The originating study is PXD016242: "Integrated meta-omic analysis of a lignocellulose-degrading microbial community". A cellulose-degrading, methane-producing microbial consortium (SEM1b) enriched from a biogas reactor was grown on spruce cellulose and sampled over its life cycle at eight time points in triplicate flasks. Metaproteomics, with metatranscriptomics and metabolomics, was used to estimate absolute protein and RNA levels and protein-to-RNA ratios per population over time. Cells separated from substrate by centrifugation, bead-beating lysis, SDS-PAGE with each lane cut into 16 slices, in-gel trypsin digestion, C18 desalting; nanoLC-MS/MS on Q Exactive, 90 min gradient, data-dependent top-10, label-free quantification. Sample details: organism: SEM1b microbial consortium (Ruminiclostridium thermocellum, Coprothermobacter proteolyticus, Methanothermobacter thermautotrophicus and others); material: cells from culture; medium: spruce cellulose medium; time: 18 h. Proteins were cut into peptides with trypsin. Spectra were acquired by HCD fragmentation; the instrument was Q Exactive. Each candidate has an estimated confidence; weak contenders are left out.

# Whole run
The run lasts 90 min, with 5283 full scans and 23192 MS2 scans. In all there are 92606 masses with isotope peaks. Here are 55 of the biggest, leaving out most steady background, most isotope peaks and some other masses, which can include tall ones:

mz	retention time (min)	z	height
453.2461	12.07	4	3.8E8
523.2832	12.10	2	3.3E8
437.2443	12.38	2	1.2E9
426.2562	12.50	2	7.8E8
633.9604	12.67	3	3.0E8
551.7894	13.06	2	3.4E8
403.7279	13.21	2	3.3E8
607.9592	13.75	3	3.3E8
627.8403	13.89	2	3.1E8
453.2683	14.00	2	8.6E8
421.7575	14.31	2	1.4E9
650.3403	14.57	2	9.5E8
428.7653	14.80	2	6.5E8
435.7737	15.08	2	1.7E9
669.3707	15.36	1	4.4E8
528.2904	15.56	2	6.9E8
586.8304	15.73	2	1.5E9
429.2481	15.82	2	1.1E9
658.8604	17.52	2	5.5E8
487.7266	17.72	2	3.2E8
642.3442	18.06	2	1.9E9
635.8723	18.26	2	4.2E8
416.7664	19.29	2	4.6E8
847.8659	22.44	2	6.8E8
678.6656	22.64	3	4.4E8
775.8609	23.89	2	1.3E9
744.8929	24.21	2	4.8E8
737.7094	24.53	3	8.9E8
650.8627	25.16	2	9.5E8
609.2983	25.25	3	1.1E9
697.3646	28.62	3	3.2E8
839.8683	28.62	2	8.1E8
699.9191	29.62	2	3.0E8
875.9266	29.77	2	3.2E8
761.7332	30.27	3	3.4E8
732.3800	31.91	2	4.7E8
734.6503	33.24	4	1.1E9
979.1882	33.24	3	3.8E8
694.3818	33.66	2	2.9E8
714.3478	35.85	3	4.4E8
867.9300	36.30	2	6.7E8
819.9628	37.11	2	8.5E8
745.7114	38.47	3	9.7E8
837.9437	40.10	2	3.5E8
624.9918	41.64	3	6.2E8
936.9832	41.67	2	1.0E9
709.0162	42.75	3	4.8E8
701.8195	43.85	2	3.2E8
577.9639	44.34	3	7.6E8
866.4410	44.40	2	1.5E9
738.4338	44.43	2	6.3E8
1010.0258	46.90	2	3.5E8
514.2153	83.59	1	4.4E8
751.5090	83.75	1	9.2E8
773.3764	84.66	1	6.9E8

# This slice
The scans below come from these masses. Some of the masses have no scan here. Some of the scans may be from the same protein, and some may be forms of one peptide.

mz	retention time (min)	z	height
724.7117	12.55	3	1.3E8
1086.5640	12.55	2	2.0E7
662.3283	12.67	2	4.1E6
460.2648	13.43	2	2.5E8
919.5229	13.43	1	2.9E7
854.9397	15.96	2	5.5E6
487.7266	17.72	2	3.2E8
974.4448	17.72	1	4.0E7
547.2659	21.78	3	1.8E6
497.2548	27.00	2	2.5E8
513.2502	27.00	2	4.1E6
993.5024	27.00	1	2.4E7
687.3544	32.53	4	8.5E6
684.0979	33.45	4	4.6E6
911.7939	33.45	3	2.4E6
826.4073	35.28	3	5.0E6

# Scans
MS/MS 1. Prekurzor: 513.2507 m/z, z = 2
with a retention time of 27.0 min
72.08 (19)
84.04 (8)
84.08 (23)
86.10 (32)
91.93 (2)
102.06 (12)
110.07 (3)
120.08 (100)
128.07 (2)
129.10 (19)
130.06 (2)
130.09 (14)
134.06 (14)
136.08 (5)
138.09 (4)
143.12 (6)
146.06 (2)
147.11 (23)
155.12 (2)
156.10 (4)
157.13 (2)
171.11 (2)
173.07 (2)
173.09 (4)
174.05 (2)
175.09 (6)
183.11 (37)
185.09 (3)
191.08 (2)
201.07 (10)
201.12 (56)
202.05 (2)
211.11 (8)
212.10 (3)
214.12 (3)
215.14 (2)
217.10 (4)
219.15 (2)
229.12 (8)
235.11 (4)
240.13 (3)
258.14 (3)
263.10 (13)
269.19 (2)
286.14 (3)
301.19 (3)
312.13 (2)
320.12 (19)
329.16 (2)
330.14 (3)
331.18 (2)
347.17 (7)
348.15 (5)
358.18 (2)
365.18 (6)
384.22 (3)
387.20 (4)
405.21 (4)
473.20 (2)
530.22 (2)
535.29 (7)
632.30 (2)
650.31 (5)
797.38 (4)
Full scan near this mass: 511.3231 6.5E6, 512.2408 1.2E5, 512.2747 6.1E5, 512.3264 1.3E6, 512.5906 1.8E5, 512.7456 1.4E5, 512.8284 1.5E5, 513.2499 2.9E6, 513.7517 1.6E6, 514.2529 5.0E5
Marked peaks: 147.11 -> y1, 365.18 -> y2, 535.29 -> y4, 650.31 -> y5, 797.38 -> y6, 229.12 -> b2, 129.10 -> y1-H2O, 130.09 -> y1-NH3, 347.17 -> y2-H2O, 348.15 -> y2-NH3, 632.30 -> y5-H2O, 211.11 -> b2-H2O, 358.18 -> b3-H2O, 473.20 -> b4-H2O, 530.22 -> b5-H2O, 102.06 -> a1, 201.12 -> a2, 143.12 -> int GI-CO, 171.11 -> int GI, 235.11 -> int FD-CO, 263.10 -> int FD, 286.14 -> int DGI, 320.12 -> int FDG, 72.08 -> Imm-V, 84.04 -> Imm-E-H2O, 84.08 -> Imm-K-NH3, 86.10 -> Imm-L/I, 120.08 -> Imm-F
Proposed sequence: EVFDGIW[Dioxidation]K
Estimated probability: 90%
Also possible: none found
Source protein: Fe-S oxidoreductase (COPRO5265_1239, B5Y9U8, Coprothermobacter proteolyticus)

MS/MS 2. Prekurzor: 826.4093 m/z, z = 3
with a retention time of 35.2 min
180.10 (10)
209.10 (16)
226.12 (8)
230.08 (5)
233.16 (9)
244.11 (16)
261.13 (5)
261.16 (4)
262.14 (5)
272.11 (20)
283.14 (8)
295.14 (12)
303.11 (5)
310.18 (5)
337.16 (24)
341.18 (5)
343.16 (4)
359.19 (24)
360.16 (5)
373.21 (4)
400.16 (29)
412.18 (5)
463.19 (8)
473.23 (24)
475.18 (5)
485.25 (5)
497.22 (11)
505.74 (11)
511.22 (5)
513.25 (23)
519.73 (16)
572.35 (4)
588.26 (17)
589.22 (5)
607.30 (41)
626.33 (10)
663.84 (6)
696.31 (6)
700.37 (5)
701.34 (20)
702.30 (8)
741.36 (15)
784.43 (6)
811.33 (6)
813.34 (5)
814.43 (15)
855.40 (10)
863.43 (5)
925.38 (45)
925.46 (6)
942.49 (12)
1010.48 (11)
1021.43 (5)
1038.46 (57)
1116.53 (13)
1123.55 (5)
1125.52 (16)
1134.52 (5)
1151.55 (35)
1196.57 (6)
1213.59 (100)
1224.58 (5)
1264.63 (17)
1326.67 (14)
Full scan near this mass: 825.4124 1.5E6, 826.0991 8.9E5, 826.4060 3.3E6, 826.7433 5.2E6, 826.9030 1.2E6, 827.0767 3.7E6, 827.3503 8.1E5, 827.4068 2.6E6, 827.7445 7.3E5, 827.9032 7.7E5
Marked peaks: 262.14 -> y2, 359.19 -> y3, 180.10 -> y3++, 473.23 -> y4, 588.26 -> y5, 701.34 -> y6, 814.43 -> y7, 942.49 -> y8, 1116.53 -> y9, 1213.59 -> y10, 607.30 -> y10++, 1326.67 -> y11, 663.84 -> y11++, 209.10 -> b2, 337.16 -> b3, 696.31 -> b6, 811.33 -> b7, 925.38 -> b8, 463.19 -> b8++, 1038.46 -> b9, 519.73 -> b9++, 1151.55 -> b10, 1264.63 -> b11, 341.18 -> y3-H2O, 925.46 -> y8-NH3, 1196.57 -> y10-NH3, 1021.43 -> b9-NH3, 511.22 -> b9-NH3++, 1134.52 -> b10-NH3, 1123.55 -> a10, 226.12 -> int QP, 230.08 -> int DN, 244.11 -> int PC[Propionamide]-CO, 272.11 -> int PC[Propionamide], 303.11 -> int C[Propionamide]Q, 343.16 -> int DNL, 360.16 -> int PFD, 400.16 -> int PC[Propionamide]Q, 475.18 -> int PFDD, 513.25 -> int LPC[Propionamide]Q, 589.22 -> int PFDDN, 626.33 -> int PC[Propionamide]QII, 741.36 -> int PC[Propionamide]QIID
Proposed sequence: AHQPFDDNLLLPC[Propionamide]QIIDNPDK
Estimated probability: 90%
Also possible: none found
Source protein: Fe-S oxidoreductase (COPRO5265_1239, B5Y9U8, Coprothermobacter proteolyticus)

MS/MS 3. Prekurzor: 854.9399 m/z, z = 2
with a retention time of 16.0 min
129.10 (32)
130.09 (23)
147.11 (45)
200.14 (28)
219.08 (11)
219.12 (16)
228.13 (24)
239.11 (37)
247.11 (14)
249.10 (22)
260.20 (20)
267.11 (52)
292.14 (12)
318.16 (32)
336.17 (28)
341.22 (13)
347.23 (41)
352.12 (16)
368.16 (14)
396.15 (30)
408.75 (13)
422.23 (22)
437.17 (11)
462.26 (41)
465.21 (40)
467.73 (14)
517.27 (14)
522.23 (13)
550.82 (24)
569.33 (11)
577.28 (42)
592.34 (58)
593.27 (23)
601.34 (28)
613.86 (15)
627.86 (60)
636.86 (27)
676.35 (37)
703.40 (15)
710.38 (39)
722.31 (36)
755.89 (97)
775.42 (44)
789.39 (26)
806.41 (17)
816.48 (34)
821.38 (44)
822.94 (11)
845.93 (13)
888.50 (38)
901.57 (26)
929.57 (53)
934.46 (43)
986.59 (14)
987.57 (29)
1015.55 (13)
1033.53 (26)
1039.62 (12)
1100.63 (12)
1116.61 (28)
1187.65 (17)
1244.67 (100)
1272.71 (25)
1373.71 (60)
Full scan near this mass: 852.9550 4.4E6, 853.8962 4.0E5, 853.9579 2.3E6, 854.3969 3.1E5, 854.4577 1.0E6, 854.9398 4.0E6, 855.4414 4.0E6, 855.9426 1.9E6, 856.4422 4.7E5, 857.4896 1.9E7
Marked peaks: 147.11 -> y1, 260.20 -> y2, 347.23 -> y3, 462.26 -> y4, 577.28 -> y5, 676.35 -> y6, 775.42 -> y7, 888.50 -> y8, 987.57 -> y9, 1116.61 -> y10, 1187.65 -> y11, 1244.67 -> y12, 1373.71 -> y13, 755.89 -> y14++, 806.41 -> y15++, 336.17 -> b3, 465.21 -> b4, 522.23 -> b5, 593.27 -> b6, 722.31 -> b7, 821.38 -> b8, 934.46 -> b9, 467.73 -> b9++, 1033.53 -> b10, 517.27 -> b10++, 129.10 -> y1-H2O, 130.09 -> y1-NH3, 318.16 -> b3-H2O, 845.93 -> precursor-H2O++, 239.11 -> int TH, 249.10 -> int HE-H2O, 267.11 -> int HE, 368.16 -> int THE
Proposed sequence: PTHEGAEVIVVDDSIK
Estimated probability: 99%
Also possible: none found
Source protein: Fe-S oxidoreductase (COPRO5265_1239, B5Y9U8, Coprothermobacter proteolyticus)

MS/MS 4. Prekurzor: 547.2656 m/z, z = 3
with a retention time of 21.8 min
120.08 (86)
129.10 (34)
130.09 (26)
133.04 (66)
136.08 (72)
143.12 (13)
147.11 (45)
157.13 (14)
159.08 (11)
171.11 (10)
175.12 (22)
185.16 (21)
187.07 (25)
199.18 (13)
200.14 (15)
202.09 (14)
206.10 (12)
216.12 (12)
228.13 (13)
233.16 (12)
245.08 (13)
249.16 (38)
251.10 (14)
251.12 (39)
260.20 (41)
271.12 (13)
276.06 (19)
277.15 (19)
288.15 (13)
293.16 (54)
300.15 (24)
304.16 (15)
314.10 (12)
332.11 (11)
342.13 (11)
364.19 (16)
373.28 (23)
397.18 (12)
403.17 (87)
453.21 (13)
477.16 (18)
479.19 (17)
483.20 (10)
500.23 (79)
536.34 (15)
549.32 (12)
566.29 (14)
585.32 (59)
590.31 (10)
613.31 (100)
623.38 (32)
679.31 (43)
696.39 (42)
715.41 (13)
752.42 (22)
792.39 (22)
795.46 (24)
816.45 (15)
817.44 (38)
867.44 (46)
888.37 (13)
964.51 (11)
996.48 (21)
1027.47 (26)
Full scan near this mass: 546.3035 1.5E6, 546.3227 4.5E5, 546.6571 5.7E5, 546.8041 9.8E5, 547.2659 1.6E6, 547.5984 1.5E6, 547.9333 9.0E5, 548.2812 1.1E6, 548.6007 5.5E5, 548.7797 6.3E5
Marked peaks: 147.11 -> y1, 260.20 -> y2, 373.28 -> y3, 536.34 -> y4, 623.38 -> y5, 752.42 -> y6, 867.44 -> y7, 1027.47 -> y8, 288.15 -> b2, 403.17 -> b3, 202.09 -> b3++, 500.23 -> b4, 613.31 -> b5, 888.37 -> b7, 129.10 -> y1-H2O, 130.09 -> y1-NH3, 271.12 -> b2-NH3, 483.20 -> b4-NH3, 585.32 -> a5, 314.10 -> int DES-H2O, 332.11 -> int DES, 364.19 -> int SYL, 133.04 -> Imm-C(cam), 136.08 -> Imm-Y
Proposed sequence: MRDPLC[Carbamidomethyl]DESYLLK
Estimated probability: 99%
Also possible: none found
Source protein: DUF1911 domain-containing protein (Cthe_2018, A3DH01, Acetivibrio thermocellus)
Likely also present: GELVFSTITK/2 at m/z 547.81, with 187.07 -> b2, 300.15 -> b3, 549.32 -> y5, 696.39 -> y6, 795.46 -> y7

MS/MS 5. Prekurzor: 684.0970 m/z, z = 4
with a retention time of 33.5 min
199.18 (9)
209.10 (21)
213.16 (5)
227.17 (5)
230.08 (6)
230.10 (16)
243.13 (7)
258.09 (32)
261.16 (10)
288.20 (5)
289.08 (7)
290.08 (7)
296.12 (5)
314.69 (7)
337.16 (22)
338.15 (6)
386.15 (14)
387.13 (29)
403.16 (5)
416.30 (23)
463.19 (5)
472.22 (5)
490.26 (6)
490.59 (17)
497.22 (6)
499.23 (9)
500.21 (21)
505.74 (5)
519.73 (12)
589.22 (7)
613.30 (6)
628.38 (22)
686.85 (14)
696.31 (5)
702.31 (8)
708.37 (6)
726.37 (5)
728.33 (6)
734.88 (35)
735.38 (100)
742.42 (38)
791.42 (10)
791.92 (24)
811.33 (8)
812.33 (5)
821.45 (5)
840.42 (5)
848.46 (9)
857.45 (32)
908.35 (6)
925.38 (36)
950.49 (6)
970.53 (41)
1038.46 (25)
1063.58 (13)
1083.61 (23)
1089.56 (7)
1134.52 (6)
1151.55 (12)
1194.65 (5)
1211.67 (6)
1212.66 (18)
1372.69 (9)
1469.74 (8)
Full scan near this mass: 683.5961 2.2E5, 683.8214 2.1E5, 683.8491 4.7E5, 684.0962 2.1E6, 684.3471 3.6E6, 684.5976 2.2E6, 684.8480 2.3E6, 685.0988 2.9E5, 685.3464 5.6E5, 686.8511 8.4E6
Against scan 2, the neutral mass is about 256.15 Da heavier. The peaks in common include scan 2's b3, b6, b7, b8, b8++, b9, b9++ and b10. Shifted by that mass, divided by the ion's charge: that scan's y9 to 1372.69 (y11 here), y10 to 1469.74 (y12 here), y10++ to 735.38 (y12++ here), y11++ to 791.92 (y13++ here).
Marked peaks: 288.20 -> y2, 416.30 -> y3, 628.38 -> y5, 314.69 -> y5++, 742.42 -> y6, 857.45 -> y7, 970.53 -> y8, 1083.61 -> y9, 1212.66 -> y10, 1372.69 -> y11, 686.85 -> y11++, 1469.74 -> y12, 735.38 -> y12++, 490.59 -> y12+++, 791.92 -> y13++, 848.46 -> y14++, 209.10 -> b2, 337.16 -> b3, 696.31 -> b6, 811.33 -> b7, 925.38 -> b8, 463.19 -> b8++, 1038.46 -> b9, 519.73 -> b9++, 1151.55 -> b10, 840.42 -> y7-NH3, 1194.65 -> y10-H2O, 726.37 -> y12-H2O++, 908.35 -> b8-NH3, 1134.52 -> b10-NH3, 199.18 -> int LL-CO, 227.17 -> int LL, 230.08 -> int DN, 230.10 -> int PC[Carbamidomethyl]-CO, 243.13 -> int Q[Deamidated]I, 258.09 -> int PC[Carbamidomethyl], 290.08 -> int C[Carbamidomethyl]Q[Deamidated], 387.13 -> int PC[Carbamidomethyl]Q[Deamidated], 403.16 -> int C[Carbamidomethyl]Q[Deamidated]I, 500.21 -> int LPC[Carbamidomethyl]Q[Deamidated], 589.22 -> int PFDDN, 613.30 -> int PC[Carbamidomethyl]Q[Deamidated]II, 702.31 -> int PFDDNL, 728.33 -> int PC[Carbamidomethyl]Q[Deamidated]IID
Proposed sequence: AHQPFDDNLLLPC[Carbamidomethyl]Q[Deamidated]IIDNPDKLR
Estimated probability: 99%
Also possible: none found
Source protein: Fe-S oxidoreductase (COPRO5265_1239, B5Y9U8, Coprothermobacter proteolyticus)

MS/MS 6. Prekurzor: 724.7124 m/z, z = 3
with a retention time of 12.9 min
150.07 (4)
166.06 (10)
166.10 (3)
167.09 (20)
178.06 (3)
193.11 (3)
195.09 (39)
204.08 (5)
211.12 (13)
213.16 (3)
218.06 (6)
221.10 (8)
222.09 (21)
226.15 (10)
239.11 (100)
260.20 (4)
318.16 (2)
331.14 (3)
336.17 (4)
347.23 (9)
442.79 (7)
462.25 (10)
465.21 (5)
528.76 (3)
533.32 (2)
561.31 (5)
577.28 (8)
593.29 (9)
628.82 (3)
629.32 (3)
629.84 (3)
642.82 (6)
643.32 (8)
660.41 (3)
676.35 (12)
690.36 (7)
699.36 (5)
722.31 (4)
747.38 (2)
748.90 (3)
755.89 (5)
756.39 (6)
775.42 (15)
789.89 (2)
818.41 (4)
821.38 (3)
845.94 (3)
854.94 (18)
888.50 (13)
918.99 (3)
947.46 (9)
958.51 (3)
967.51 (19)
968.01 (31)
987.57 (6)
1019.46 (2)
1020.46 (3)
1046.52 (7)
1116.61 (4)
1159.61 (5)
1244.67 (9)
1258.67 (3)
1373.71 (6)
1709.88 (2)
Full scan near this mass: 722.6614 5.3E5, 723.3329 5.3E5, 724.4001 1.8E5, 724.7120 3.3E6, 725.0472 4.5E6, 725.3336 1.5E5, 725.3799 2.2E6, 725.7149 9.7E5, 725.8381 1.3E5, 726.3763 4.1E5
Compared with scan 3, the neutral mass is about 463.25 Da heavier. Shared peaks include that scan's y6, y7, y8, y9, y10, y12, y13 and y14++. Shifted by that mass, divided by the ion's charge: that scan's b9++ to 699.36 (b13++ here), b10++ to 748.90 (b14++ here).
Marked peaks: 260.20 -> y2, 347.23 -> y3, 462.25 -> y4, 577.28 -> y5, 676.35 -> y6, 775.42 -> y7, 888.50 -> y8, 987.57 -> y9, 1116.61 -> y10, 1244.67 -> y12, 1373.71 -> y13, 755.89 -> y14++, 854.94 -> y16++, 918.99 -> y17++, 967.51 -> y18++, 239.11 -> b2, 336.17 -> b3, 561.31 -> b5, 528.76 -> b10++, 593.29 -> b11++, 642.82 -> b12++, 699.36 -> b13++, 748.90 -> b14++, 747.38 -> y14-NH3++, 845.94 -> y16-H2O++, 958.51 -> y18-H2O++, 221.10 -> b2-H2O, 318.16 -> b3-H2O, 690.36 -> b13-H2O++, 211.12 -> a2, 533.32 -> a5, 213.16 -> int VI, 226.15 -> int PK, 465.21 -> int PTHE, 643.32 -> b12++ iso1, 756.39 -> y14++ iso1, 968.01 -> y18++ iso1
Proposed sequence: THPKPTHEGAEVIVVDDSIK
Estimated probability: 99%
Also possible: none found
Source protein: Fe-S oxidoreductase (COPRO5265_1239, B5Y9U8, Coprothermobacter proteolyticus)

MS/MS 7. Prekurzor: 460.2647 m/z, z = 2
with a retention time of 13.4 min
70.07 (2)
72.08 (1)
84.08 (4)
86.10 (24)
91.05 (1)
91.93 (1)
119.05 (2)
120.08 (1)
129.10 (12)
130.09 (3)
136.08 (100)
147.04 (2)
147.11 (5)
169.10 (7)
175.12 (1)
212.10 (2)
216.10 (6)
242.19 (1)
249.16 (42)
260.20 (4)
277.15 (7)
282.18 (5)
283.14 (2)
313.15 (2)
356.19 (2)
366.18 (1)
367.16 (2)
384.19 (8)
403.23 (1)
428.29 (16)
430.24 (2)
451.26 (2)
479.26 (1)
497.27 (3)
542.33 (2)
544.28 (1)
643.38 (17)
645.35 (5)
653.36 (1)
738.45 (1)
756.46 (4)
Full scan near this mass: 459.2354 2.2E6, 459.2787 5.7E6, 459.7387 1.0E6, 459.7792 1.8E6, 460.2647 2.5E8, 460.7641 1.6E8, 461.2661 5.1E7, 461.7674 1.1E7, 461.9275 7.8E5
Marked peaks: 147.11 -> y1, 260.20 -> y2, 428.29 -> y4, 542.33 -> y5, 643.38 -> y6, 756.46 -> y7, 277.15 -> b2, 129.10 -> y1-H2O, 130.09 -> y1-NH3, 242.19 -> y2-H2O, 738.45 -> y7-H2O, 249.16 -> a2, 451.26 -> precursor-H2O++, 169.10 -> int PA, 212.10 -> int NP, 216.10 -> int TN, 282.18 -> int PAI, 283.14 -> int NPA, 313.15 -> int TNP, 384.19 -> int TNPA, 70.07 -> Imm-P, 84.08 -> Imm-K-NH3, 86.10 -> Imm-L/I, 136.08 -> Imm-Y
Proposed sequence: YLTNPAIK
Estimated probability: 99%
Also possible: none found
Source protein: Fe-S oxidoreductase (COPRO5265_1239, B5Y9U8, Coprothermobacter proteolyticus)

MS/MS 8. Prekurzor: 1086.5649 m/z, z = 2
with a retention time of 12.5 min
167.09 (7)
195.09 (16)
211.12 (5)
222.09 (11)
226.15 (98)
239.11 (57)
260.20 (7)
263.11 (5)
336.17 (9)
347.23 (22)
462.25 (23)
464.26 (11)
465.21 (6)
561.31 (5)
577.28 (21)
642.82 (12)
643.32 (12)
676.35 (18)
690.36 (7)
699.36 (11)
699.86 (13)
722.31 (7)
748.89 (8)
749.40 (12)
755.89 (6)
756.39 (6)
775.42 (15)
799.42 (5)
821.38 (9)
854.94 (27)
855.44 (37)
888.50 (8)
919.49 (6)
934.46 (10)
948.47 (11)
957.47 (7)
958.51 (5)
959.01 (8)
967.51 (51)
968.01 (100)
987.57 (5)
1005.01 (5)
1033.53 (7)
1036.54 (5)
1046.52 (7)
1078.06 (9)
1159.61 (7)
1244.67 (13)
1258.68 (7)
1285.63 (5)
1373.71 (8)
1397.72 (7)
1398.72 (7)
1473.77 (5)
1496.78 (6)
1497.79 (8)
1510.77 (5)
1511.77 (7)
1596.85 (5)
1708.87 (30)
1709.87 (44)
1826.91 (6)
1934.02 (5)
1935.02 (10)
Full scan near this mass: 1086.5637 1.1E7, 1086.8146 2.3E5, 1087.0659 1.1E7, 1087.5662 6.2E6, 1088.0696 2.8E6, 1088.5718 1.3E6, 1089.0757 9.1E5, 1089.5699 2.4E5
The same neutral mass as scan 6, at another charge and at about the same time. The peaks in common include that scan's y7, y8, y9, y12, y13, y14++, y16++ and y18++.
Marked peaks: 260.20 -> y2, 347.23 -> y3, 462.25 -> y4, 577.28 -> y5, 676.35 -> y6, 775.42 -> y7, 888.50 -> y8, 987.57 -> y9, 1244.67 -> y12, 1373.71 -> y13, 1510.77 -> y14, 755.89 -> y14++, 1708.87 -> y16, 854.94 -> y16++, 1934.02 -> y18, 967.51 -> y18++, 239.11 -> b2, 336.17 -> b3, 464.26 -> b4, 561.31 -> b5, 799.42 -> b7, 642.82 -> b12++, 1397.72 -> b13, 699.36 -> b13++, 1496.78 -> b14, 748.89 -> b14++, 958.51 -> y18-H2O++, 690.36 -> b13-H2O++, 948.47 -> b18-NH3++, 211.12 -> a2, 226.15 -> int PK, 465.21 -> int PTHE, 643.32 -> b12++ iso1, 699.86 -> b13++ iso1, 749.40 -> b14++ iso1, 756.39 -> y14++ iso1, 855.44 -> y16++ iso1, 959.01 -> y18-H2O++ iso1, 968.01 -> y18++ iso1, 1398.72 -> b13 iso1, 1497.79 -> b14 iso1, 1511.77 -> y14 iso1, 1709.87 -> y16 iso1, 1935.02 -> y18 iso1
Proposed sequence: THPKPTHEGAEVIVVDDSIK
Estimated probability: 99%
Also possible: none found
Source protein: Fe-S oxidoreductase (COPRO5265_1239, B5Y9U8, Coprothermobacter proteolyticus)

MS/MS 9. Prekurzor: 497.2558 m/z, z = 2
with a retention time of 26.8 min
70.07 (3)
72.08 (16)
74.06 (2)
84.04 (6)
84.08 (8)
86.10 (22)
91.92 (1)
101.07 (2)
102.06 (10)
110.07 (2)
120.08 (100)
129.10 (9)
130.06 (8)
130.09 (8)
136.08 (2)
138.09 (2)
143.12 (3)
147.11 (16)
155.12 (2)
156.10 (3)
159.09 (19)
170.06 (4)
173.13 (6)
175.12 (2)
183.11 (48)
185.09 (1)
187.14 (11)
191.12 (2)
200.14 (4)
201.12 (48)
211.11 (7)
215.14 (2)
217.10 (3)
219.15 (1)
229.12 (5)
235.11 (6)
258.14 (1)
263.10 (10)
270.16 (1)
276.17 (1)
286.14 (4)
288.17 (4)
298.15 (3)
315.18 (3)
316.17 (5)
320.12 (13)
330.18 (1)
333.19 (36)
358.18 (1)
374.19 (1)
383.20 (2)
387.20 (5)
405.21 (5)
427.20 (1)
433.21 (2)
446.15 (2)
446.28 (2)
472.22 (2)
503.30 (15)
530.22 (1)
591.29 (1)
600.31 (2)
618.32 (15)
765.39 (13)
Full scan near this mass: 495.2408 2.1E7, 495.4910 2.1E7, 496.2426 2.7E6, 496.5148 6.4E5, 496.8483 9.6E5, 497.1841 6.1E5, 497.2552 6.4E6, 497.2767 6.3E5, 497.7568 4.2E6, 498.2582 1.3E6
Relative to scan 1, this peptide measures about 31.99 Da lighter. Shared peaks include that scan's b2 and y1. Moved by the same mass: that scan's y2 to 333.19, y4 to 503.30, y5 to 618.32, y6 to 765.39.
Marked peaks: 147.11 -> y1, 333.19 -> y2, 446.28 -> y3, 503.30 -> y4, 618.32 -> y5, 765.39 -> y6, 383.20 -> y6++, 229.12 -> b2, 129.10 -> y1-H2O, 130.09 -> y1-NH3, 315.18 -> y2-H2O, 316.17 -> y2-NH3, 600.31 -> y5-H2O, 374.19 -> y6-H2O++, 211.11 -> b2-H2O, 358.18 -> b3-H2O, 530.22 -> b5-H2O, 102.06 -> a1, 201.12 -> a2, 235.11 -> int FD-CO, 263.10 -> int FD, 286.14 -> int DGI, 320.12 -> int FDG, 433.21 -> int FDGI, 472.22 -> int DGIW, 72.08 -> Imm-V, 84.04 -> Imm-E-H2O, 84.08 -> Imm-K-NH3, 86.10 -> Imm-L/I, 120.08 -> Imm-F, 159.09 -> Imm-W
Proposed sequence: EVFDGIWK
Estimated probability: 99%
Also possible: none found
Source protein: Fe-S oxidoreductase (COPRO5265_1239, B5Y9U8, Coprothermobacter proteolyticus)

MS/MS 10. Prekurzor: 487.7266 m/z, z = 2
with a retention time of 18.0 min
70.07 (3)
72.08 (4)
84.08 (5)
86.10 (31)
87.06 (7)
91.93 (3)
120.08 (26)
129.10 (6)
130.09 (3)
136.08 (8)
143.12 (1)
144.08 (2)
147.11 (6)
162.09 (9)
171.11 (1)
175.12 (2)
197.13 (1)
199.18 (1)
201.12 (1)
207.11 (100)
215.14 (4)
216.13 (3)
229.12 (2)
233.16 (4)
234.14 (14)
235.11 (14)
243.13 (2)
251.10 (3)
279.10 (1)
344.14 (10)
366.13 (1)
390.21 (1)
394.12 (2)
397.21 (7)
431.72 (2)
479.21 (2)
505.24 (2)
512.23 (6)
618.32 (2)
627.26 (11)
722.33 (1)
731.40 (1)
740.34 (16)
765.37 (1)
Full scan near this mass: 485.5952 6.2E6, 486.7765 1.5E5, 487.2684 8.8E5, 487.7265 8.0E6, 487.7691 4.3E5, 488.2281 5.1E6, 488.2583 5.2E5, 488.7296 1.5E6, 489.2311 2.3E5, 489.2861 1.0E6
Marked peaks: 147.11 -> y1, 234.14 -> y2, 397.21 -> y3, 512.23 -> y4, 627.26 -> y5, 740.34 -> y6, 235.11 -> b2, 129.10 -> y1-H2O, 130.09 -> y1-NH3, 216.13 -> y2-H2O, 722.33 -> y6-H2O, 207.11 -> a2, 479.21 -> precursor-NH3++, 201.12 -> int LD-CO, 229.12 -> int LD, 251.10 -> int YS, 279.10 -> int DY, 344.14 -> int LDD, 366.13 -> int DYS, 394.12 -> int DDY, 84.08 -> Imm-K-NH3, 86.10 -> Imm-L/I, 120.08 -> Imm-F, 136.08 -> Imm-Y
Proposed sequence: SFLDDYSK
Estimated probability: 99%
Also possible: none found
Source protein: Fe-S oxidoreductase (COPRO5265_1239, B5Y9U8, Coprothermobacter proteolyticus)

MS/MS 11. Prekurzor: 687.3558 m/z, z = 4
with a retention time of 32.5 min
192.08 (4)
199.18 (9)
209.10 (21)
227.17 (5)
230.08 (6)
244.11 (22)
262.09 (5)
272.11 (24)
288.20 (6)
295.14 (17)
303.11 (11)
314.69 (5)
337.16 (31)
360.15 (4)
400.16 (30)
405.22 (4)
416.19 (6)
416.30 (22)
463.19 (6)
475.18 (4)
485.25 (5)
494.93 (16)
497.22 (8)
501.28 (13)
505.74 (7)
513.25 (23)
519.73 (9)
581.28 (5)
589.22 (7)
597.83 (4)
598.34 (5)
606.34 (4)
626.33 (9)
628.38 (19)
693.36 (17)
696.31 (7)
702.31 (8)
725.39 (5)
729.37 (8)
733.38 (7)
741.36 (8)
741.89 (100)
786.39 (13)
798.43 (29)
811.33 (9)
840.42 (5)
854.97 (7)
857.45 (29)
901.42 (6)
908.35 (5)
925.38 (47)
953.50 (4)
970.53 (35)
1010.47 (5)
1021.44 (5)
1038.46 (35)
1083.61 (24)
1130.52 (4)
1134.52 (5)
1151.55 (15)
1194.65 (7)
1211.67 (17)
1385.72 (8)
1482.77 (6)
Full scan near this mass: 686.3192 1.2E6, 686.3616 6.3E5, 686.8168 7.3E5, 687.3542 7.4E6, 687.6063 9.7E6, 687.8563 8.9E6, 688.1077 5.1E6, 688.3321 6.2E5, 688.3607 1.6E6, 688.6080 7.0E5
Against scan 2, the neutral mass is about 269.19 Da heavier. Shared peaks include that scan's b3, b6, b7, b8, b8++, b9, b9++ and b10. Moved by the same mass, divided by the ion's charge: that scan's y3 to 628.38 (y5 here), y3++ to 314.69 (y5++ here), y5 to 857.45 (y7 here), y6 to 970.53 (y8 here), y7 to 1083.61 (y9 here).
Marked peaks: 288.20 -> y2, 416.30 -> y3, 628.38 -> y5, 314.69 -> y5++, 857.45 -> y7, 970.53 -> y8, 1083.61 -> y9, 1211.67 -> y10, 606.34 -> y10++, 1385.72 -> y11, 693.36 -> y11++, 1482.77 -> y12, 741.89 -> y12++, 494.93 -> y12+++, 798.43 -> y13++, 854.97 -> y14++, 209.10 -> b2, 337.16 -> b3, 581.28 -> b5, 696.31 -> b6, 811.33 -> b7, 925.38 -> b8, 463.19 -> b8++, 1038.46 -> b9, 519.73 -> b9++, 1151.55 -> b10, 725.39 -> y6-NH3, 840.42 -> y7-NH3, 953.50 -> y8-NH3, 1194.65 -> y10-NH3, 597.83 -> y10-NH3++, 733.38 -> y12-NH3++, 908.35 -> b8-NH3, 1021.44 -> b9-NH3, 1134.52 -> b10-NH3, 1010.47 -> a9, 199.18 -> int LL-CO, 227.17 -> int LL, 230.08 -> int DN, 244.11 -> int PC[Propionamide]-CO, 272.11 -> int PC[Propionamide], 303.11 -> int C[Propionamide]Q, 360.15 -> int PFD, 400.16 -> int PC[Propionamide]Q, 416.19 -> int C[Propionamide]QI, 475.18 -> int PFDD, 513.25 -> int LPC[Propionamide]Q, 589.22 -> int PFDDN, 626.33 -> int PC[Propionamide]QII, 702.31 -> int PFDDNL, 741.36 -> int PC[Propionamide]QIID, 598.34 -> y10-NH3++ iso1
Proposed sequence: AHQPFDDNLLLPC[Propionamide]QIIDNPDKLR
Estimated probability: 90%
Also possible: none found
Source protein: Fe-S oxidoreductase (COPRO5265_1239, B5Y9U8, Coprothermobacter proteolyticus)

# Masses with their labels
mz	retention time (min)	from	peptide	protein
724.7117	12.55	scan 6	THPKPTHEGAEVIVVDDSIK	Fe-S oxidoreductase (B5Y9U8)
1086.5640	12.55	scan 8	THPKPTHEGAEVIVVDDSIK	Fe-S oxidoreductase (B5Y9U8)
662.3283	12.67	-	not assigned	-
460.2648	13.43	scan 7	YLTNPAIK	Fe-S oxidoreductase (B5Y9U8)
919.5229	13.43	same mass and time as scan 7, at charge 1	YLTNPAIK	Fe-S oxidoreductase (B5Y9U8)
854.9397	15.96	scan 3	PTHEGAEVIVVDDSIK	Fe-S oxidoreductase (B5Y9U8)
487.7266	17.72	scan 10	SFLDDYSK	Fe-S oxidoreductase (B5Y9U8)
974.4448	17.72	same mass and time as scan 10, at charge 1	SFLDDYSK	Fe-S oxidoreductase (B5Y9U8)
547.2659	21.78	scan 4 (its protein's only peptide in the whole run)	MRDPLC[Carbamidomethyl]DESYLLK	DUF1911 domain-containing protein (A3DH01) (rests on one peptide)
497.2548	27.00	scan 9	EVFDGIWK	Fe-S oxidoreductase (B5Y9U8)
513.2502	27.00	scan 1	EVFDGIW[Dioxidation]K	Fe-S oxidoreductase (B5Y9U8)
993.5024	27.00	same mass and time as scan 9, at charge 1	EVFDGIWK	Fe-S oxidoreductase (B5Y9U8)
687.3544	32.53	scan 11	AHQPFDDNLLLPC[Propionamide]QIIDNPDKLR	Fe-S oxidoreductase (B5Y9U8)
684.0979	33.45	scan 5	AHQPFDDNLLLPC[Carbamidomethyl]Q[Deamidated]IIDNPDKLR	Fe-S oxidoreductase (B5Y9U8)
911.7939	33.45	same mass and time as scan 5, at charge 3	AHQPFDDNLLLPC[Carbamidomethyl]Q[Deamidated]IIDNPDKLR	Fe-S oxidoreductase (B5Y9U8)
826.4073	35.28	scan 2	AHQPFDDNLLLPC[Propionamide]QIIDNPDK	Fe-S oxidoreductase (B5Y9U8)

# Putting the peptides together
- Scans 1, 2, 3, 5, 6, 7, 8, 9, 10 and 11: 7 peptides of Fe-S oxidoreductase (COPRO5265_1239, B5Y9U8, Coprothermobacter proteolyticus). These scans cover residues 376-398, 404-431, 435-442 and 445-452 of its 477 residues.